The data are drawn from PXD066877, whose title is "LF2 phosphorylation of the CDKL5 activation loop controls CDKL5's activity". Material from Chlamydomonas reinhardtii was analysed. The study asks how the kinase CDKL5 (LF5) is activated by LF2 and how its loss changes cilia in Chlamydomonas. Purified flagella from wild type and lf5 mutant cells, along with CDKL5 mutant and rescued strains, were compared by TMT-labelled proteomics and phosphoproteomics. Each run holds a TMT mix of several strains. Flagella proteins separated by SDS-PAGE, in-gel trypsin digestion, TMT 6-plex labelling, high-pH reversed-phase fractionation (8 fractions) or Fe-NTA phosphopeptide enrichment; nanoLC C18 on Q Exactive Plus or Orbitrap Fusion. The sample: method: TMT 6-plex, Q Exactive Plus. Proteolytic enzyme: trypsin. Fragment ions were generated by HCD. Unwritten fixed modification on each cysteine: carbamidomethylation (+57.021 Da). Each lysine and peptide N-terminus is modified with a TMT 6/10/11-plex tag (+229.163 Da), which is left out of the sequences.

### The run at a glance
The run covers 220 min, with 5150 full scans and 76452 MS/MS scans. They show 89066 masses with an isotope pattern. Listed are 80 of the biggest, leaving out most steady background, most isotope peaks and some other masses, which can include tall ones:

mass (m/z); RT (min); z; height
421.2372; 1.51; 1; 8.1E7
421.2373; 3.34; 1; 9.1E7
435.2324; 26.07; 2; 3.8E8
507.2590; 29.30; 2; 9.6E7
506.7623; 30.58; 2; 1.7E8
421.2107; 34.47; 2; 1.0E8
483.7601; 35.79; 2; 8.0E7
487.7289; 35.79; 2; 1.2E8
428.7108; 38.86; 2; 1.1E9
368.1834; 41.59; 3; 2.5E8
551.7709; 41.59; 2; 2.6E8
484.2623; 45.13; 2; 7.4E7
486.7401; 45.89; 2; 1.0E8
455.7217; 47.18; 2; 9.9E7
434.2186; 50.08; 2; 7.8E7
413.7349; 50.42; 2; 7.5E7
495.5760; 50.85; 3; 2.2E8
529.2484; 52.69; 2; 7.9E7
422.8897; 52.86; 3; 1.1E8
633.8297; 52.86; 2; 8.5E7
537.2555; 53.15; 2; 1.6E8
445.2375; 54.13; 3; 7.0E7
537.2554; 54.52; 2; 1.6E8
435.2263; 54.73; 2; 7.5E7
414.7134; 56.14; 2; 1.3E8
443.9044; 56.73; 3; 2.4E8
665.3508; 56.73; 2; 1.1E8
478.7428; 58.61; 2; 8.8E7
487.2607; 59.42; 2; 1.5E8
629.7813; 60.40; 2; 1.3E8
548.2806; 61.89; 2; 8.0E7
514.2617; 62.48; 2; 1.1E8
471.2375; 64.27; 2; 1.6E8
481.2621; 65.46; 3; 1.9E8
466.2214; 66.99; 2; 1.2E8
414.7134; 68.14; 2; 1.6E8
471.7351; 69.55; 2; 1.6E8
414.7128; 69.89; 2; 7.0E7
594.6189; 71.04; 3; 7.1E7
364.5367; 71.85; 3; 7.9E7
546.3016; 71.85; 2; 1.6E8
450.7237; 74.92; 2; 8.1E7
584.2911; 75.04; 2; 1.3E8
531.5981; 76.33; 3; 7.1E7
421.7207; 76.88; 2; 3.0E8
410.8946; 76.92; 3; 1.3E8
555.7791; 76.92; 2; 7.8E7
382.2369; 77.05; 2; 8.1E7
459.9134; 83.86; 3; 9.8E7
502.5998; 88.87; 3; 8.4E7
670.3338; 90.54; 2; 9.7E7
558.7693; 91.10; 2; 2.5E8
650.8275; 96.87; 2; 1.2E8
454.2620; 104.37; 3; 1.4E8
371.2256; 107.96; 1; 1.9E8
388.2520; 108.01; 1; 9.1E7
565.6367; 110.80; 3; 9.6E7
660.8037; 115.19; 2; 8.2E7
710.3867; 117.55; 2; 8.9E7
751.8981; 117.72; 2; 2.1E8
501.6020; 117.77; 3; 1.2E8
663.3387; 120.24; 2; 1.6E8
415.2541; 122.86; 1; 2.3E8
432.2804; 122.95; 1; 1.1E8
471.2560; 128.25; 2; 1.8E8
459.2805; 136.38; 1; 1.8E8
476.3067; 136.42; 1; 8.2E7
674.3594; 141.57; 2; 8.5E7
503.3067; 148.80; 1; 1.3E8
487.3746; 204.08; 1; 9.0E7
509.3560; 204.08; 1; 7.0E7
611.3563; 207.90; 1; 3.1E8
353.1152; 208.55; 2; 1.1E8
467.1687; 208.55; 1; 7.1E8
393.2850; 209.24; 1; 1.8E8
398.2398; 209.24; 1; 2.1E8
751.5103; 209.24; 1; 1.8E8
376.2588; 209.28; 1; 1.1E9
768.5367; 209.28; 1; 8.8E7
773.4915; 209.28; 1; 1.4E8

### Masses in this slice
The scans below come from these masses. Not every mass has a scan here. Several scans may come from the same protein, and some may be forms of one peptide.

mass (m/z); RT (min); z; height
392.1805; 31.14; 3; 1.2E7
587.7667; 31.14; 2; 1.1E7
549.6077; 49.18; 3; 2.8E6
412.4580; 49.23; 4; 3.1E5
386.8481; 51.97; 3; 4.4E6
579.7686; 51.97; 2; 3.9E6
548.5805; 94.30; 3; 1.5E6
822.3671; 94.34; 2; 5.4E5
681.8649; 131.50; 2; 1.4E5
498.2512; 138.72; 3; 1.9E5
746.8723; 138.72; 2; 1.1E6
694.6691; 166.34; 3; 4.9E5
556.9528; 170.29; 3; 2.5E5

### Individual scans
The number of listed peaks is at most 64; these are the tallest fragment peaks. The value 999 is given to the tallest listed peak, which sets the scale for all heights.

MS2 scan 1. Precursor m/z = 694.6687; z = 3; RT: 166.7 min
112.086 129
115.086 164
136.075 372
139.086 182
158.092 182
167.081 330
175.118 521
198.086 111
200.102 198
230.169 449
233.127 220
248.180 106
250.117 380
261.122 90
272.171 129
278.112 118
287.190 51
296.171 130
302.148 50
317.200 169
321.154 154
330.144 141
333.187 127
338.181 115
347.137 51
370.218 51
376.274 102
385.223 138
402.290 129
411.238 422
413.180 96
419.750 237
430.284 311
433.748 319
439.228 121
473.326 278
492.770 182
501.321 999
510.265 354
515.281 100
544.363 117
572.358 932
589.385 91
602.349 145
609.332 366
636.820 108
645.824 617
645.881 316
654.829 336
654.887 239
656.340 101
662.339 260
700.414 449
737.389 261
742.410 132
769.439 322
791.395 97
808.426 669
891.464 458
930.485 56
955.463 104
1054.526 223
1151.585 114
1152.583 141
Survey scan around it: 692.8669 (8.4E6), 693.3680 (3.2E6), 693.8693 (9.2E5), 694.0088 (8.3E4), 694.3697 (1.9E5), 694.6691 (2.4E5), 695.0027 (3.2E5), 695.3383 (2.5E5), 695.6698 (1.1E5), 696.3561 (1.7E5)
Proposed sequence: SLAAQS[+79.9663]PYM[+15.9949]AQVATYR
How sure: 99%
Protein: Uncharacterized protein (CHLRE_01g015850v5, A8HPK6)
Matched peaks:
175.12  y1
338.18  y2
439.23  y3
510.27  y4
609.33  y5
737.39  y6
808.43  y7
955.46  y8
317.20  b1
430.28  b2
501.32  b3
572.36  b4
700.41  b5
158.09  y1-NH3
321.15  y2-NH3
791.40  y7-NH3
891.46  y8-CH4SO
1054.53  y9-CH4SO
1151.59  y10-CH4SO
769.44  b6-H3PO4
402.29  a2
473.33  a3
544.36  a4
200.10  int(AQ)
233.13  int(PY-CO)
261.12  int(PY)
347.14  int(M[+15.9949]AQ)
112.09  imm(R-NH3)
136.08  imm(Y)
230.17  intact tag
1152.58  y10-CH4SO isotope

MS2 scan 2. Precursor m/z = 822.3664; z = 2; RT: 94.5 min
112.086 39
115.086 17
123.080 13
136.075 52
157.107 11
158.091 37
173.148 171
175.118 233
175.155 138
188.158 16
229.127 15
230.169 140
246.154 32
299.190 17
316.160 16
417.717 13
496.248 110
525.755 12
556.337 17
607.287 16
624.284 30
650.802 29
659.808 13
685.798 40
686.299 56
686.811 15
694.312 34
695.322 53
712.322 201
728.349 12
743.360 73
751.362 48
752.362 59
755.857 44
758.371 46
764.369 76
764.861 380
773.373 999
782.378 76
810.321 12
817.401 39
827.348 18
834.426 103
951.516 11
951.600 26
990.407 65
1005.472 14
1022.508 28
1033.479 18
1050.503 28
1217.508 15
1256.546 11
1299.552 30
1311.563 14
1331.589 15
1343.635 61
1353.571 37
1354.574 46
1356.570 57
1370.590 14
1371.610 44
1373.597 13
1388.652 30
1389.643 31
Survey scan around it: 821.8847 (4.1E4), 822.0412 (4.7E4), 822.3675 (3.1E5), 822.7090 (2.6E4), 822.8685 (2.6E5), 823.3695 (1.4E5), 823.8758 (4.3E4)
Proposed sequence: S[+79.9663]TRYDSEYSAR
How sure: 95%
Protein: Uncharacterized protein (CHLRE_01g015850v5, A8HPK6)
Matched peaks:
175.12  y1
246.15  y2
496.25  y4
712.32  y6
827.35  y7
990.41  y8
624.28  y10++
157.11  y1-H2O
158.09  y1-NH3
229.13  y2-NH3
316.16  y3-NH3
694.31  y6-H2O
810.32  y7-NH3
556.34  b3-H3PO4
834.43  b5-H3PO4
417.72  b5-H3PO4++
1050.50  b7-H3PO4
525.76  b7-H3PO4++
650.80  b9-H3PO4++
773.37  prec-H3PO4++
112.09  imm(R-NH3)
136.08  imm(Y)
230.17  intact tag

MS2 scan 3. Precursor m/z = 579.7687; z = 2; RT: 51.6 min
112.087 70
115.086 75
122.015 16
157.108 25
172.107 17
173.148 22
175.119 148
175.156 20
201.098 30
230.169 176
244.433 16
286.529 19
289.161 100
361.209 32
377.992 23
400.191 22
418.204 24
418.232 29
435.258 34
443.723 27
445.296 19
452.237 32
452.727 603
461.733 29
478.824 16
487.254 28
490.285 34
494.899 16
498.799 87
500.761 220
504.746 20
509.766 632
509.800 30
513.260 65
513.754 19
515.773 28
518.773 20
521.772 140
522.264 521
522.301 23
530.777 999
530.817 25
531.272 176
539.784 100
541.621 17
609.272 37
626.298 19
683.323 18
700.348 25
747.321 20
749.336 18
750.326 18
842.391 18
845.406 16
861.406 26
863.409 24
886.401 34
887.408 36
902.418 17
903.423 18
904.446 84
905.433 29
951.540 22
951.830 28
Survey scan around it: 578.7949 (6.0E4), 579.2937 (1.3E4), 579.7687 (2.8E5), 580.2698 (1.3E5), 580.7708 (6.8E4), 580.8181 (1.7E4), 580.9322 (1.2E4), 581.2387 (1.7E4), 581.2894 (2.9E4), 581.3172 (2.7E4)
Proposed sequence: MGS[+79.9663]REGGR
How sure: 99%
Protein: Uncharacterized protein (CHLRE_02g097227v5, A0A2K3E239)
Matched peaks:
175.12  y1
289.16  y3
418.20  y4
361.21  b1
418.23  b2
157.11  y1-H2O
400.19  y4-H2O
700.35  y7-H3PO4
487.25  b3-H3PO4
443.72  b7-H3PO4++
530.78  prec-H3PO4++
112.09  imm(R-NH3)
230.17  intact tag

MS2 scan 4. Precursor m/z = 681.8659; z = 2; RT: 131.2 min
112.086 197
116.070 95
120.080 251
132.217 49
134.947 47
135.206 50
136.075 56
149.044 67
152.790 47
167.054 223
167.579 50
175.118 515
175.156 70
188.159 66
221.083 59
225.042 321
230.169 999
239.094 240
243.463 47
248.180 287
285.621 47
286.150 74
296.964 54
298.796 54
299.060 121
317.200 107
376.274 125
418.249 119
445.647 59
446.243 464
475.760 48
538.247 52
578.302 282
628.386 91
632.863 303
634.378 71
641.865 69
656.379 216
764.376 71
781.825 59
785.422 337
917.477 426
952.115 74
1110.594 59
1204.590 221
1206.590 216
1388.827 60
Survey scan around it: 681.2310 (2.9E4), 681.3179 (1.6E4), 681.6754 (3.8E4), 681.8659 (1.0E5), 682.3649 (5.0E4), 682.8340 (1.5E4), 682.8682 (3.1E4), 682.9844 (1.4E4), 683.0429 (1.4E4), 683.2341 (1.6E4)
Proposed sequence: SEPLEFQQR
How sure: 98%
Protein: Uncharacterized protein (CHLRE_01g015850v5, A8HPK6)
Matched peaks:
175.12  y1
578.30  y4
917.48  y7
317.20  b1
446.24  b2
656.38  b4
785.42  b5
286.15  y2-NH3
418.25  a2
628.39  a4
112.09  imm(R-NH3)
120.08  imm(F)
230.17  intact tag

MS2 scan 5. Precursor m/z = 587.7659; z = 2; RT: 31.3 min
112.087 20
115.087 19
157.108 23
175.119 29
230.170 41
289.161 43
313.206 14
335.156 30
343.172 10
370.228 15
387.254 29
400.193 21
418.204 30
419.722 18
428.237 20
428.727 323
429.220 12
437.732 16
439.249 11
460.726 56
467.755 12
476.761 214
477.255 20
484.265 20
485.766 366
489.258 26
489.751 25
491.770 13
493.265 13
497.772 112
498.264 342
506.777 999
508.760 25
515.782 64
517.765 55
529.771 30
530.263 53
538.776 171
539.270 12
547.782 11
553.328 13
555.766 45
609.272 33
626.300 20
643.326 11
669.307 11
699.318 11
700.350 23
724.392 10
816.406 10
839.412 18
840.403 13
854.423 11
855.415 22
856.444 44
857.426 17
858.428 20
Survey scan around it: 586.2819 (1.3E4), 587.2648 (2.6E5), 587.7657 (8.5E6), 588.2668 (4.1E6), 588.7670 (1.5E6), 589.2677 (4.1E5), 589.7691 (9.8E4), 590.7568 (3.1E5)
Compared with scan 3, this peptide measures about 15.99 Da heavier. Recurring here: that scan's y1, y3 and y4.
Proposed sequence: M[+15.9949]GS[+79.9663]REGGR
How sure: 90%
Protein: Uncharacterized protein (CHLRE_02g097227v5, A0A2K3E239)
Matched peaks:
175.12  y1
289.16  y3
418.20  y4
157.11  y1-H2O
400.19  y4-H2O
643.33  y6-H3PO4
700.35  y7-H3PO4
370.23  b2-CH4SO
538.78  prec-H3PO4++
555.77  prec-CH4SO++
112.09  imm(R-NH3)
230.17  intact tag

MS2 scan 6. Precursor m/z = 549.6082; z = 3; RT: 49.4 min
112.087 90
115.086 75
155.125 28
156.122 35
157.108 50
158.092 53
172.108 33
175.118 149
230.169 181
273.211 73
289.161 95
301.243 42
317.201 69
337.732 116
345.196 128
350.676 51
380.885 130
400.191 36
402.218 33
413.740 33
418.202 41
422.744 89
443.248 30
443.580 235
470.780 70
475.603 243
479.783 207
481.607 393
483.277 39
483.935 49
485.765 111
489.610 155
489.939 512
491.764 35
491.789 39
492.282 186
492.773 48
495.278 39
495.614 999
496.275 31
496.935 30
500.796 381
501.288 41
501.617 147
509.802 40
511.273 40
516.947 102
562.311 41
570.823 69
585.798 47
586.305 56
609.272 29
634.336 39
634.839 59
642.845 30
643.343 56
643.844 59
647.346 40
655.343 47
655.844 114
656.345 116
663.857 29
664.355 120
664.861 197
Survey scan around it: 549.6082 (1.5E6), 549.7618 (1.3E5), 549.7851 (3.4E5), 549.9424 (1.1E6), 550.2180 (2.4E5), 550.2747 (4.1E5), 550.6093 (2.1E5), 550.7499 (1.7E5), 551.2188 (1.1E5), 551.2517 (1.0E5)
Compared with scan 5, the neutral mass is about 472.29 Da heavier. The peaks in common include scan 5's y1, y3 and y4.
Proposed sequence: DKM[+15.9949]GS[+79.9663]REGGR
How sure: 90%
Protein: Uncharacterized protein (CHLRE_02g097227v5, A0A2K3E239)
Matched peaks:
175.12  y1
289.16  y3
418.20  y4
345.20  b1
157.11  y1-H2O
158.09  y1-NH3
400.19  y4-H2O
350.68  y7-H3PO4++
317.20  a1
516.95  prec-H3PO4+++
112.09  imm(R-NH3)
230.17  intact tag

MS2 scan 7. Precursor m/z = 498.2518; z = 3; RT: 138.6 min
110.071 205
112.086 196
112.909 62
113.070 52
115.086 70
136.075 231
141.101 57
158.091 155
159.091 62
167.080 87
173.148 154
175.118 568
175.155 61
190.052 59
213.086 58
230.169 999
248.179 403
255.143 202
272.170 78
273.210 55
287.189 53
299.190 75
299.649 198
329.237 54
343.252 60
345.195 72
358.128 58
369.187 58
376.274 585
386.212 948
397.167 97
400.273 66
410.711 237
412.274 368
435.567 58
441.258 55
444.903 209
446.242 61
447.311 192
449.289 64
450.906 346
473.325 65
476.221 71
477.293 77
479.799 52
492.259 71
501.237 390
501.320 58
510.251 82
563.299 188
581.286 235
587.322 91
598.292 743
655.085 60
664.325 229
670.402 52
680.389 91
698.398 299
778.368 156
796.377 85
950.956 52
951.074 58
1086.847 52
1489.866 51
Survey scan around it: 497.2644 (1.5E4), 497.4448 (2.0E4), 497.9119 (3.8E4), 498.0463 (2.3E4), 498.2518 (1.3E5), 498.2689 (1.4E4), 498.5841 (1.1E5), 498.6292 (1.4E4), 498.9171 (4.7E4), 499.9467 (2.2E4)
Proposed sequence: S[+79.9663]LATNVPDGGPR
How sure: 99%
Protein: Uncharacterized protein (CHLRE_01g015850v5, A8HPK6)
Matched peaks:
175.12  y1
272.17  y2
386.21  y4
501.24  y5
598.29  y6
299.65  y6++
397.17  b1
510.25  b2
581.29  b3
796.38  b5
158.09  y1-NH3
255.14  y2-NH3
369.19  y4-NH3
412.27  b2-H3PO4
664.33  b4-H2O
698.40  b5-H3PO4
778.37  b5-H2O
213.09  int(PD)
112.09  imm(R-NH3)
230.17  intact tag

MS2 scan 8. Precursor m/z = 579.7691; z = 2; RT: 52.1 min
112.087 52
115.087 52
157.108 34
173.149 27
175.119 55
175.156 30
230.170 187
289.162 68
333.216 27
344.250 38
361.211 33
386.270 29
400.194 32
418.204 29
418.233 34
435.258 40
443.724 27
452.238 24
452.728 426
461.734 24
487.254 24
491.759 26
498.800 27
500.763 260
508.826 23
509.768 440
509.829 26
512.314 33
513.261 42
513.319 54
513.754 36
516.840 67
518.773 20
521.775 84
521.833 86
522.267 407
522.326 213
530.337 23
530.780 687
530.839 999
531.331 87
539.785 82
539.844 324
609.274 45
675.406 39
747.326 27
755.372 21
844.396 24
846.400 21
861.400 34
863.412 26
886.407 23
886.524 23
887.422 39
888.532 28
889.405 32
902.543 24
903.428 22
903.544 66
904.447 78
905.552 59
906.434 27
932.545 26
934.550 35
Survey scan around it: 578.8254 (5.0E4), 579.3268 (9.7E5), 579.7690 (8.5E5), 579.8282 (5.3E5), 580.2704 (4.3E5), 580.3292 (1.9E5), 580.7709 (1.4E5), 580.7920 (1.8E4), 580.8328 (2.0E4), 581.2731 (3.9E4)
Same precursor as scan 3. Shared peaks include that scan's b1, b2, y1, y3 and y4.
Proposed sequence: MGS[+79.9663]REGGR
How sure: 99%
Protein: Uncharacterized protein (CHLRE_02g097227v5, A0A2K3E239)
Matched peaks:
175.12  y1
289.16  y3
418.20  y4
361.21  b1
418.23  b2
157.11  y1-H2O
400.19  y4-H2O
487.25  b3-H3PO4
443.72  b7-H3PO4++
333.22  a1
530.78  prec-H3PO4++
112.09  imm(R-NH3)
230.17  intact tag

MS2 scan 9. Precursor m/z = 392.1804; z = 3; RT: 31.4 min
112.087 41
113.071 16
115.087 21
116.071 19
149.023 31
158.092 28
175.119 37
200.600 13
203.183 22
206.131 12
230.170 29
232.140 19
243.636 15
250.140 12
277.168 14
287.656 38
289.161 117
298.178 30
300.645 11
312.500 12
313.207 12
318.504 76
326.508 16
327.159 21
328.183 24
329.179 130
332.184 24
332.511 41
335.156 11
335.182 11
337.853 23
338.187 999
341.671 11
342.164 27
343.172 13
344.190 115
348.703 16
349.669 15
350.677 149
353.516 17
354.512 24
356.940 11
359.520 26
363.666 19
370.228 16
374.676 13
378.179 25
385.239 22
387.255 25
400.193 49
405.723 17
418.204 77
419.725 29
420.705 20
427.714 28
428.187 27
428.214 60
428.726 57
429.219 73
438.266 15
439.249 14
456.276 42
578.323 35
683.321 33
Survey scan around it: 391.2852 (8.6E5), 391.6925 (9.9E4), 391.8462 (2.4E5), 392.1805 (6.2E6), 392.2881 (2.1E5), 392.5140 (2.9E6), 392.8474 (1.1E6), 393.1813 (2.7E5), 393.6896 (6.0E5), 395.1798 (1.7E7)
Same neutral mass as scan 5, at another charge and at about the same time. Recurring here: scan 5's y1, y3 and y4.
Proposed sequence: M[+15.9949]GS[+79.9663]REGGR
How sure: 99%
Protein: Uncharacterized protein (CHLRE_02g097227v5, A0A2K3E239)
Matched peaks:
175.12  y1
232.14  y2
289.16  y3
418.20  y4
287.66  y5++
158.09  y1-NH3
400.19  y4-H2O
200.60  y4-H2O++
350.68  y7-H3PO4++
370.23  b2-CH4SO
359.52  prec-H3PO4+++
112.09  imm(R-NH3)
230.17  intact tag

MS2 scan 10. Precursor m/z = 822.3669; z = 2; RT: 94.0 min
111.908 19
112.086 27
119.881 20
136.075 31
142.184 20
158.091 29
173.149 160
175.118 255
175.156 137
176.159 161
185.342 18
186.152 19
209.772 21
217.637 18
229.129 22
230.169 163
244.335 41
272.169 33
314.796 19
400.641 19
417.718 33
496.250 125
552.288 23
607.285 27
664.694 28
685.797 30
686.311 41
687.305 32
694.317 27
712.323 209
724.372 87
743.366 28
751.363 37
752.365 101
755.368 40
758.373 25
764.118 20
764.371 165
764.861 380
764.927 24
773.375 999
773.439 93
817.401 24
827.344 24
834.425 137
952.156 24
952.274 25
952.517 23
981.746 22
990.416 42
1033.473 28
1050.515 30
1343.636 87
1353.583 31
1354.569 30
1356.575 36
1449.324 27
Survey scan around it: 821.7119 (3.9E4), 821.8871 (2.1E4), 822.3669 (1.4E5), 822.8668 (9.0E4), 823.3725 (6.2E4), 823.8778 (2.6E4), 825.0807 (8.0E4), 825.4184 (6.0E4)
Same precursor as scan 2. Recurring here: that scan's y1, y4, y6, y7 and y8.
Proposed sequence: S[+79.9663]TRYDSEYSAR
How sure: 75%
Runners-up: ST[+79.9663]RYDSEYSAR, 25%
Protein: Uncharacterized protein (CHLRE_01g015850v5, A8HPK6)
Matched peaks (first sequence):
175.12  y1
496.25  y4
712.32  y6
827.34  y7
990.42  y8
158.09  y1-NH3
229.13  y2-NH3
607.29  y5-H2O
694.32  y6-H2O
834.43  b5-H3PO4
417.72  b5-H3PO4++
1050.52  b7-H3PO4
686.31  b10-H3PO4++
773.38  prec-H3PO4++
112.09  imm(R-NH3)
136.08  imm(Y)
230.17  intact tag

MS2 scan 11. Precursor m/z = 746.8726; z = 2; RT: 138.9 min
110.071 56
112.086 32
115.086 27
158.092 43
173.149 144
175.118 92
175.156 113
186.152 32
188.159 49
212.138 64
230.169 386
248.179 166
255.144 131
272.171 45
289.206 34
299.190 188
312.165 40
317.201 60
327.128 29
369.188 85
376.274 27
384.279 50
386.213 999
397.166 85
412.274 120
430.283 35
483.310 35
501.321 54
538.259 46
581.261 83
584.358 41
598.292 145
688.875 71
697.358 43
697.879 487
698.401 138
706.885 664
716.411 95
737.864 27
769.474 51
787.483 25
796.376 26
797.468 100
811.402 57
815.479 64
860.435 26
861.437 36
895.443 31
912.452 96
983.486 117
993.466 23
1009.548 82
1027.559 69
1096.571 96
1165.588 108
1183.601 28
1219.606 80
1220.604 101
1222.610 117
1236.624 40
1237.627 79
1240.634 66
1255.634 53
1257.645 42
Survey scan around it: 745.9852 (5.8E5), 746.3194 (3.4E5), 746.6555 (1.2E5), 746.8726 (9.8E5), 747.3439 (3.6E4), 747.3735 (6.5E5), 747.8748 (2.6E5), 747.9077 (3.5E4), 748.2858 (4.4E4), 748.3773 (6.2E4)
Same neutral mass as scan 7, in a different charge state and at about the same time. The peaks in common include that scan's b1, b5, y1, y2, y4 and y6.
Proposed sequence: S[+79.9663]LATNVPDGGPR
How sure: 99%
Protein: Uncharacterized protein (CHLRE_01g015850v5, A8HPK6)
Matched peaks:
175.12  y1
272.17  y2
386.21  y4
598.29  y6
697.36  y7
811.40  y8
912.45  y9
983.49  y10
1096.57  y11
397.17  b1
796.38  b5
895.44  b6
158.09  y1-NH3
255.14  y2-NH3
312.17  y3-NH3
369.19  y4-NH3
581.26  y6-NH3
412.27  b2-H3PO4
483.31  b3-H3PO4
584.36  b4-H3PO4
698.40  b5-H3PO4
797.47  b6-H3PO4
1009.55  b8-H3PO4
697.88  prec-H3PO4++
737.86  prec-H2O++
327.13  int(PDGG)
112.09  imm(R-NH3)
230.17  intact tag

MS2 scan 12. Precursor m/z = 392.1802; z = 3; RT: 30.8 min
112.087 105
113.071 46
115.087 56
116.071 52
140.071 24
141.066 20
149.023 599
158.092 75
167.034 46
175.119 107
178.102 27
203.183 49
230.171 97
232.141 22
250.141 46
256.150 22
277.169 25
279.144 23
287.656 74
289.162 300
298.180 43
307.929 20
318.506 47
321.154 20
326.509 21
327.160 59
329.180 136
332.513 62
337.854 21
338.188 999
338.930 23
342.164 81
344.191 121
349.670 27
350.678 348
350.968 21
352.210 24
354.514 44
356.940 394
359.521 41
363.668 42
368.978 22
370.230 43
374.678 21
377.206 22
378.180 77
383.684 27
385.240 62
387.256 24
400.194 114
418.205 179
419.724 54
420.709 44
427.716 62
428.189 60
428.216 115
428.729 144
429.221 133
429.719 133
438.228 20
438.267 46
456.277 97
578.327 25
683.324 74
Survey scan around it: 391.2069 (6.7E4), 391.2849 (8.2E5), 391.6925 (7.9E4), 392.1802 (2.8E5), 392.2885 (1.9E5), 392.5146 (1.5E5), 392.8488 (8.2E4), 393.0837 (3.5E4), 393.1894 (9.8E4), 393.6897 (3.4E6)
The same precursor as scan 9. Recurring here: scan 9's y1, y2, y3, y4 and y5++.
Proposed sequence: M[+15.9949]GS[+79.9663]REGGR
How sure: 99%
Protein: Uncharacterized protein (CHLRE_02g097227v5, A0A2K3E239)
Matched peaks:
175.12  y1
232.14  y2
289.16  y3
418.21  y4
287.66  y5++
377.21  b1
158.09  y1-NH3
400.19  y4-H2O
279.14  y5-NH3++
350.68  y7-H3PO4++
370.23  b2-CH4SO
359.52  prec-H3PO4+++
112.09  imm(R-NH3)
230.17  intact tag

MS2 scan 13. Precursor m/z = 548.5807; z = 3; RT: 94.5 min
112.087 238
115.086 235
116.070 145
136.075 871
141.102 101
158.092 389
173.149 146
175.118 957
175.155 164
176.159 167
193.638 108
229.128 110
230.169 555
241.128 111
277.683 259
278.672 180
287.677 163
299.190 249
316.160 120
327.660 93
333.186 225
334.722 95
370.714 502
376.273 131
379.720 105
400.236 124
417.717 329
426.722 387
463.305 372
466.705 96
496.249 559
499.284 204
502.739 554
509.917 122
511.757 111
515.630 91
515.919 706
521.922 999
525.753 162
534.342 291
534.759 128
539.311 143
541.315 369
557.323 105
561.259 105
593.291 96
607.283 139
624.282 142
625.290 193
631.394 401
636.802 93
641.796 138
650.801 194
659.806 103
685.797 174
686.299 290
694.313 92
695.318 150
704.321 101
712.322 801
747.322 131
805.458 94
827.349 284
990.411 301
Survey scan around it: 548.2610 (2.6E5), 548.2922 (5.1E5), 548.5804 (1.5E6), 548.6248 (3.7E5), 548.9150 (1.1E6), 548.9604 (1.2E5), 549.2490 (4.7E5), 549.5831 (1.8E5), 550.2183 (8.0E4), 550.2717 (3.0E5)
Same neutral mass as scan 2, at another charge and at about the same time. The peaks in common include scan 2's y1, y4, y6, y7, y8 and y10++.
Proposed sequence: S[+79.9663]TRYDSEYSAR
How sure: 95%
Protein: Uncharacterized protein (CHLRE_01g015850v5, A8HPK6)
Matched peaks:
175.12  y1
333.19  y3
496.25  y4
625.29  y5
712.32  y6
827.35  y7
990.41  y8
624.28  y10++
327.66  b3++
466.71  b5++
158.09  y1-NH3
229.13  y2-NH3
316.16  y3-NH3
607.28  y5-H2O
694.31  y6-H2O
400.24  b2-H3PO4
278.67  b3-H3PO4++
417.72  b5-H3PO4++
525.75  b7-H3PO4++
650.80  b9-H3PO4++
515.92  prec-H3PO4+++
112.09  imm(R-NH3)
136.08  imm(Y)
230.17  intact tag

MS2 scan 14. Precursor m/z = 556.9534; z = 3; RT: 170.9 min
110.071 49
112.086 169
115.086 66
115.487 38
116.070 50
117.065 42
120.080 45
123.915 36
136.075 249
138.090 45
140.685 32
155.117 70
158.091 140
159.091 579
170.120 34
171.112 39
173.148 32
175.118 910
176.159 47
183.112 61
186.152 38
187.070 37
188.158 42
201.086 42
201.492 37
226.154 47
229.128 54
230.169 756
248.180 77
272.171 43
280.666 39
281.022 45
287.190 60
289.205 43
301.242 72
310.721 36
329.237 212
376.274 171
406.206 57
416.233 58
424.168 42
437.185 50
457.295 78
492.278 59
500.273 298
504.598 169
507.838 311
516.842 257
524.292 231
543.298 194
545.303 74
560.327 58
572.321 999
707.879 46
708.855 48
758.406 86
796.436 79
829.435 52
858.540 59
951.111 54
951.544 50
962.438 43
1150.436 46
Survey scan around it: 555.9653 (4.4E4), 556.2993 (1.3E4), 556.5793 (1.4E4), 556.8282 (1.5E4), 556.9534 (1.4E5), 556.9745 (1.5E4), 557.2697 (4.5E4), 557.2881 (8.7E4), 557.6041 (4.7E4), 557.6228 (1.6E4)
Proposed sequence: VQDWAS[+79.9663]IAGTRR
How sure: 99%
Protein: Uncharacterized protein (CHLRE_01g015850v5, A8HPK6)
Matched peaks:
175.12  y1
560.33  y5
280.67  y5++
329.24  b1
457.30  b2
572.32  b3
758.41  b4
829.44  b5
158.09  y1-NH3
543.30  y5-NH3
500.27  y9-H3PO4++
301.24  a1
524.29  prec-H3PO4+++
112.09  imm(R-NH3)
159.09  imm(W)
230.17  intact tag

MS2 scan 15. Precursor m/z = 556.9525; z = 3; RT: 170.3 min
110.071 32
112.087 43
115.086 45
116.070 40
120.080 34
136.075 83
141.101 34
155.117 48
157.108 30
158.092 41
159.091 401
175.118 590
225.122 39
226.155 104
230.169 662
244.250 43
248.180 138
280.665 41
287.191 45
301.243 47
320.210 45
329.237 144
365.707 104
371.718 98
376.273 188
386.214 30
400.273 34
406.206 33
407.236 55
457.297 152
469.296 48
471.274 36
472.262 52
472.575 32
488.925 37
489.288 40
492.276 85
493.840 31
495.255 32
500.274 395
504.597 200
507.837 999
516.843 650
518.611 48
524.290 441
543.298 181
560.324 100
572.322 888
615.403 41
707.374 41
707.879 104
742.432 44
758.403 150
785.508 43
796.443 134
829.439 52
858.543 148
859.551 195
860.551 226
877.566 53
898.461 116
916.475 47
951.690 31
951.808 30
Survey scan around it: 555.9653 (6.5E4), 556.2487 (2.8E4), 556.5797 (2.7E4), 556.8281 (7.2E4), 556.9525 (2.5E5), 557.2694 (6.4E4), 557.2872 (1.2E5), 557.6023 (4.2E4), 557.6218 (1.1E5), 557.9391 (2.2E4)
Same precursor as scan 14. The peaks in common include scan 14's b1, b2, b3, b4, b5, y1, y5 and y5++.
Proposed sequence: VQDWAS[+79.9663]IAGTRR
How sure: 99%
Protein: Uncharacterized protein (CHLRE_01g015850v5, A8HPK6)
Matched peaks:
175.12  y1
489.29  y4
560.32  y5
280.67  y5++
329.24  b1
457.30  b2
572.32  b3
758.40  b4
829.44  b5
157.11  y1-H2O
158.09  y1-NH3
471.27  y4-H2O
472.26  y4-NH3
543.30  y5-NH3
742.43  y7-H3PO4
371.72  y7-H3PO4++
407.24  y8-H3PO4++
500.27  y9-H3PO4++
898.46  b6-H3PO4
301.24  a1
524.29  prec-H3PO4+++
386.21  int(AGTR)
112.09  imm(R-NH3)
159.09  imm(W)
230.17  intact tag

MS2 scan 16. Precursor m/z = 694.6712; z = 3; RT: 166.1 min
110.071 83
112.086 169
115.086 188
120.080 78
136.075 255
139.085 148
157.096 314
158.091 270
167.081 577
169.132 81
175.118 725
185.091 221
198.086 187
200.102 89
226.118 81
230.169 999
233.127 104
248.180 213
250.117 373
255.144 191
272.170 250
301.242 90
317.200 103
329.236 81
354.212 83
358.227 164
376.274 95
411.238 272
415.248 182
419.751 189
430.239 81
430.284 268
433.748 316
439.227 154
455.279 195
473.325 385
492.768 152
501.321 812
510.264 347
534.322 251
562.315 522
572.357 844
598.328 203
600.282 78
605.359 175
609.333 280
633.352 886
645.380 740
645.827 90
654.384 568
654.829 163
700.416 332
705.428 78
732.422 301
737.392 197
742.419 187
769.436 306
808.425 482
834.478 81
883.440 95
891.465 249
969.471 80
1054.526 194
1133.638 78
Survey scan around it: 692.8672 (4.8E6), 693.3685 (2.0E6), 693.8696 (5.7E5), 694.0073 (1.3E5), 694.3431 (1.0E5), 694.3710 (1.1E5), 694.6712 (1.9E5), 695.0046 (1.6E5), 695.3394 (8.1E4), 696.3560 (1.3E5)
The same precursor as scan 1. Recurring here: that scan's b4, b5, y1, y3, y4, y5, y6 and y7.
Proposed sequence: SLAAQS[+79.9663]PYM[+15.9949]AQVATYR
How sure: 98%
Protein: Uncharacterized protein (CHLRE_01g015850v5, A8HPK6)
Matched peaks:
175.12  y1
439.23  y3
510.26  y4
609.33  y5
737.39  y6
808.43  y7
317.20  b1
430.28  b2
501.32  b3
572.36  b4
700.42  b5
158.09  y1-NH3
891.47  y8-CH4SO
1054.53  y9-CH4SO
769.44  b6-H3PO4
473.33  a3
112.09  imm(R-NH3)
136.08  imm(Y)
230.17  intact tag

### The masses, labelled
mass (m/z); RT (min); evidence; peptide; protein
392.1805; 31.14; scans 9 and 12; M[+15.9949]GS[+79.9663]REGGR; Uncharacterized protein (A0A2K3E239)
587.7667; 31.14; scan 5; M[+15.9949]GS[+79.9663]REGGR; Uncharacterized protein (A0A2K3E239)
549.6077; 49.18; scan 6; DKM[+15.9949]GS[+79.9663]REGGR; Uncharacterized protein (A0A2K3E239)
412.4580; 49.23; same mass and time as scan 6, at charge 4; DKM[+15.9949]GS[+79.9663]REGGR; Uncharacterized protein (A0A2K3E239)
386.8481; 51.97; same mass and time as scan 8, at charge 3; MGS[+79.9663]REGGR; Uncharacterized protein (A0A2K3E239)
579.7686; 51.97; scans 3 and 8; MGS[+79.9663]REGGR; Uncharacterized protein (A0A2K3E239)
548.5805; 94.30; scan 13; S[+79.9663]TRYDSEYSAR; Uncharacterized protein (A8HPK6)
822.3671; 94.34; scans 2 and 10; S[+79.9663]TRYDSEYSAR; Uncharacterized protein (A8HPK6)
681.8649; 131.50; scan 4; SEPLEFQQR; Uncharacterized protein (A8HPK6)
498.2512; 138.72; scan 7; S[+79.9663]LATNVPDGGPR; Uncharacterized protein (A8HPK6)
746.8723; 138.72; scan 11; S[+79.9663]LATNVPDGGPR; Uncharacterized protein (A8HPK6)
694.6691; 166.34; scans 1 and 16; SLAAQS[+79.9663]PYM[+15.9949]AQVATYR; Uncharacterized protein (A8HPK6)
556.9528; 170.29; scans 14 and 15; VQDWAS[+79.9663]IAGTRR; Uncharacterized protein (A8HPK6)

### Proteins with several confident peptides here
- Scans 1, 2, 4, 7, 10, 11, 13, 14, 15 and 16: 5 peptides of Uncharacterized protein (CHLRE_01g015850v5, A8HPK6). These scans cover residues 29-44, 61-84, 140-150 and 244-252 of its 312 residues.
- Scans 3, 5, 6, 8, 9 and 12: 2 peptides of Uncharacterized protein (CHLRE_02g097227v5, A0A2K3E239). These scans cover residues 142-151 of its 745 residues.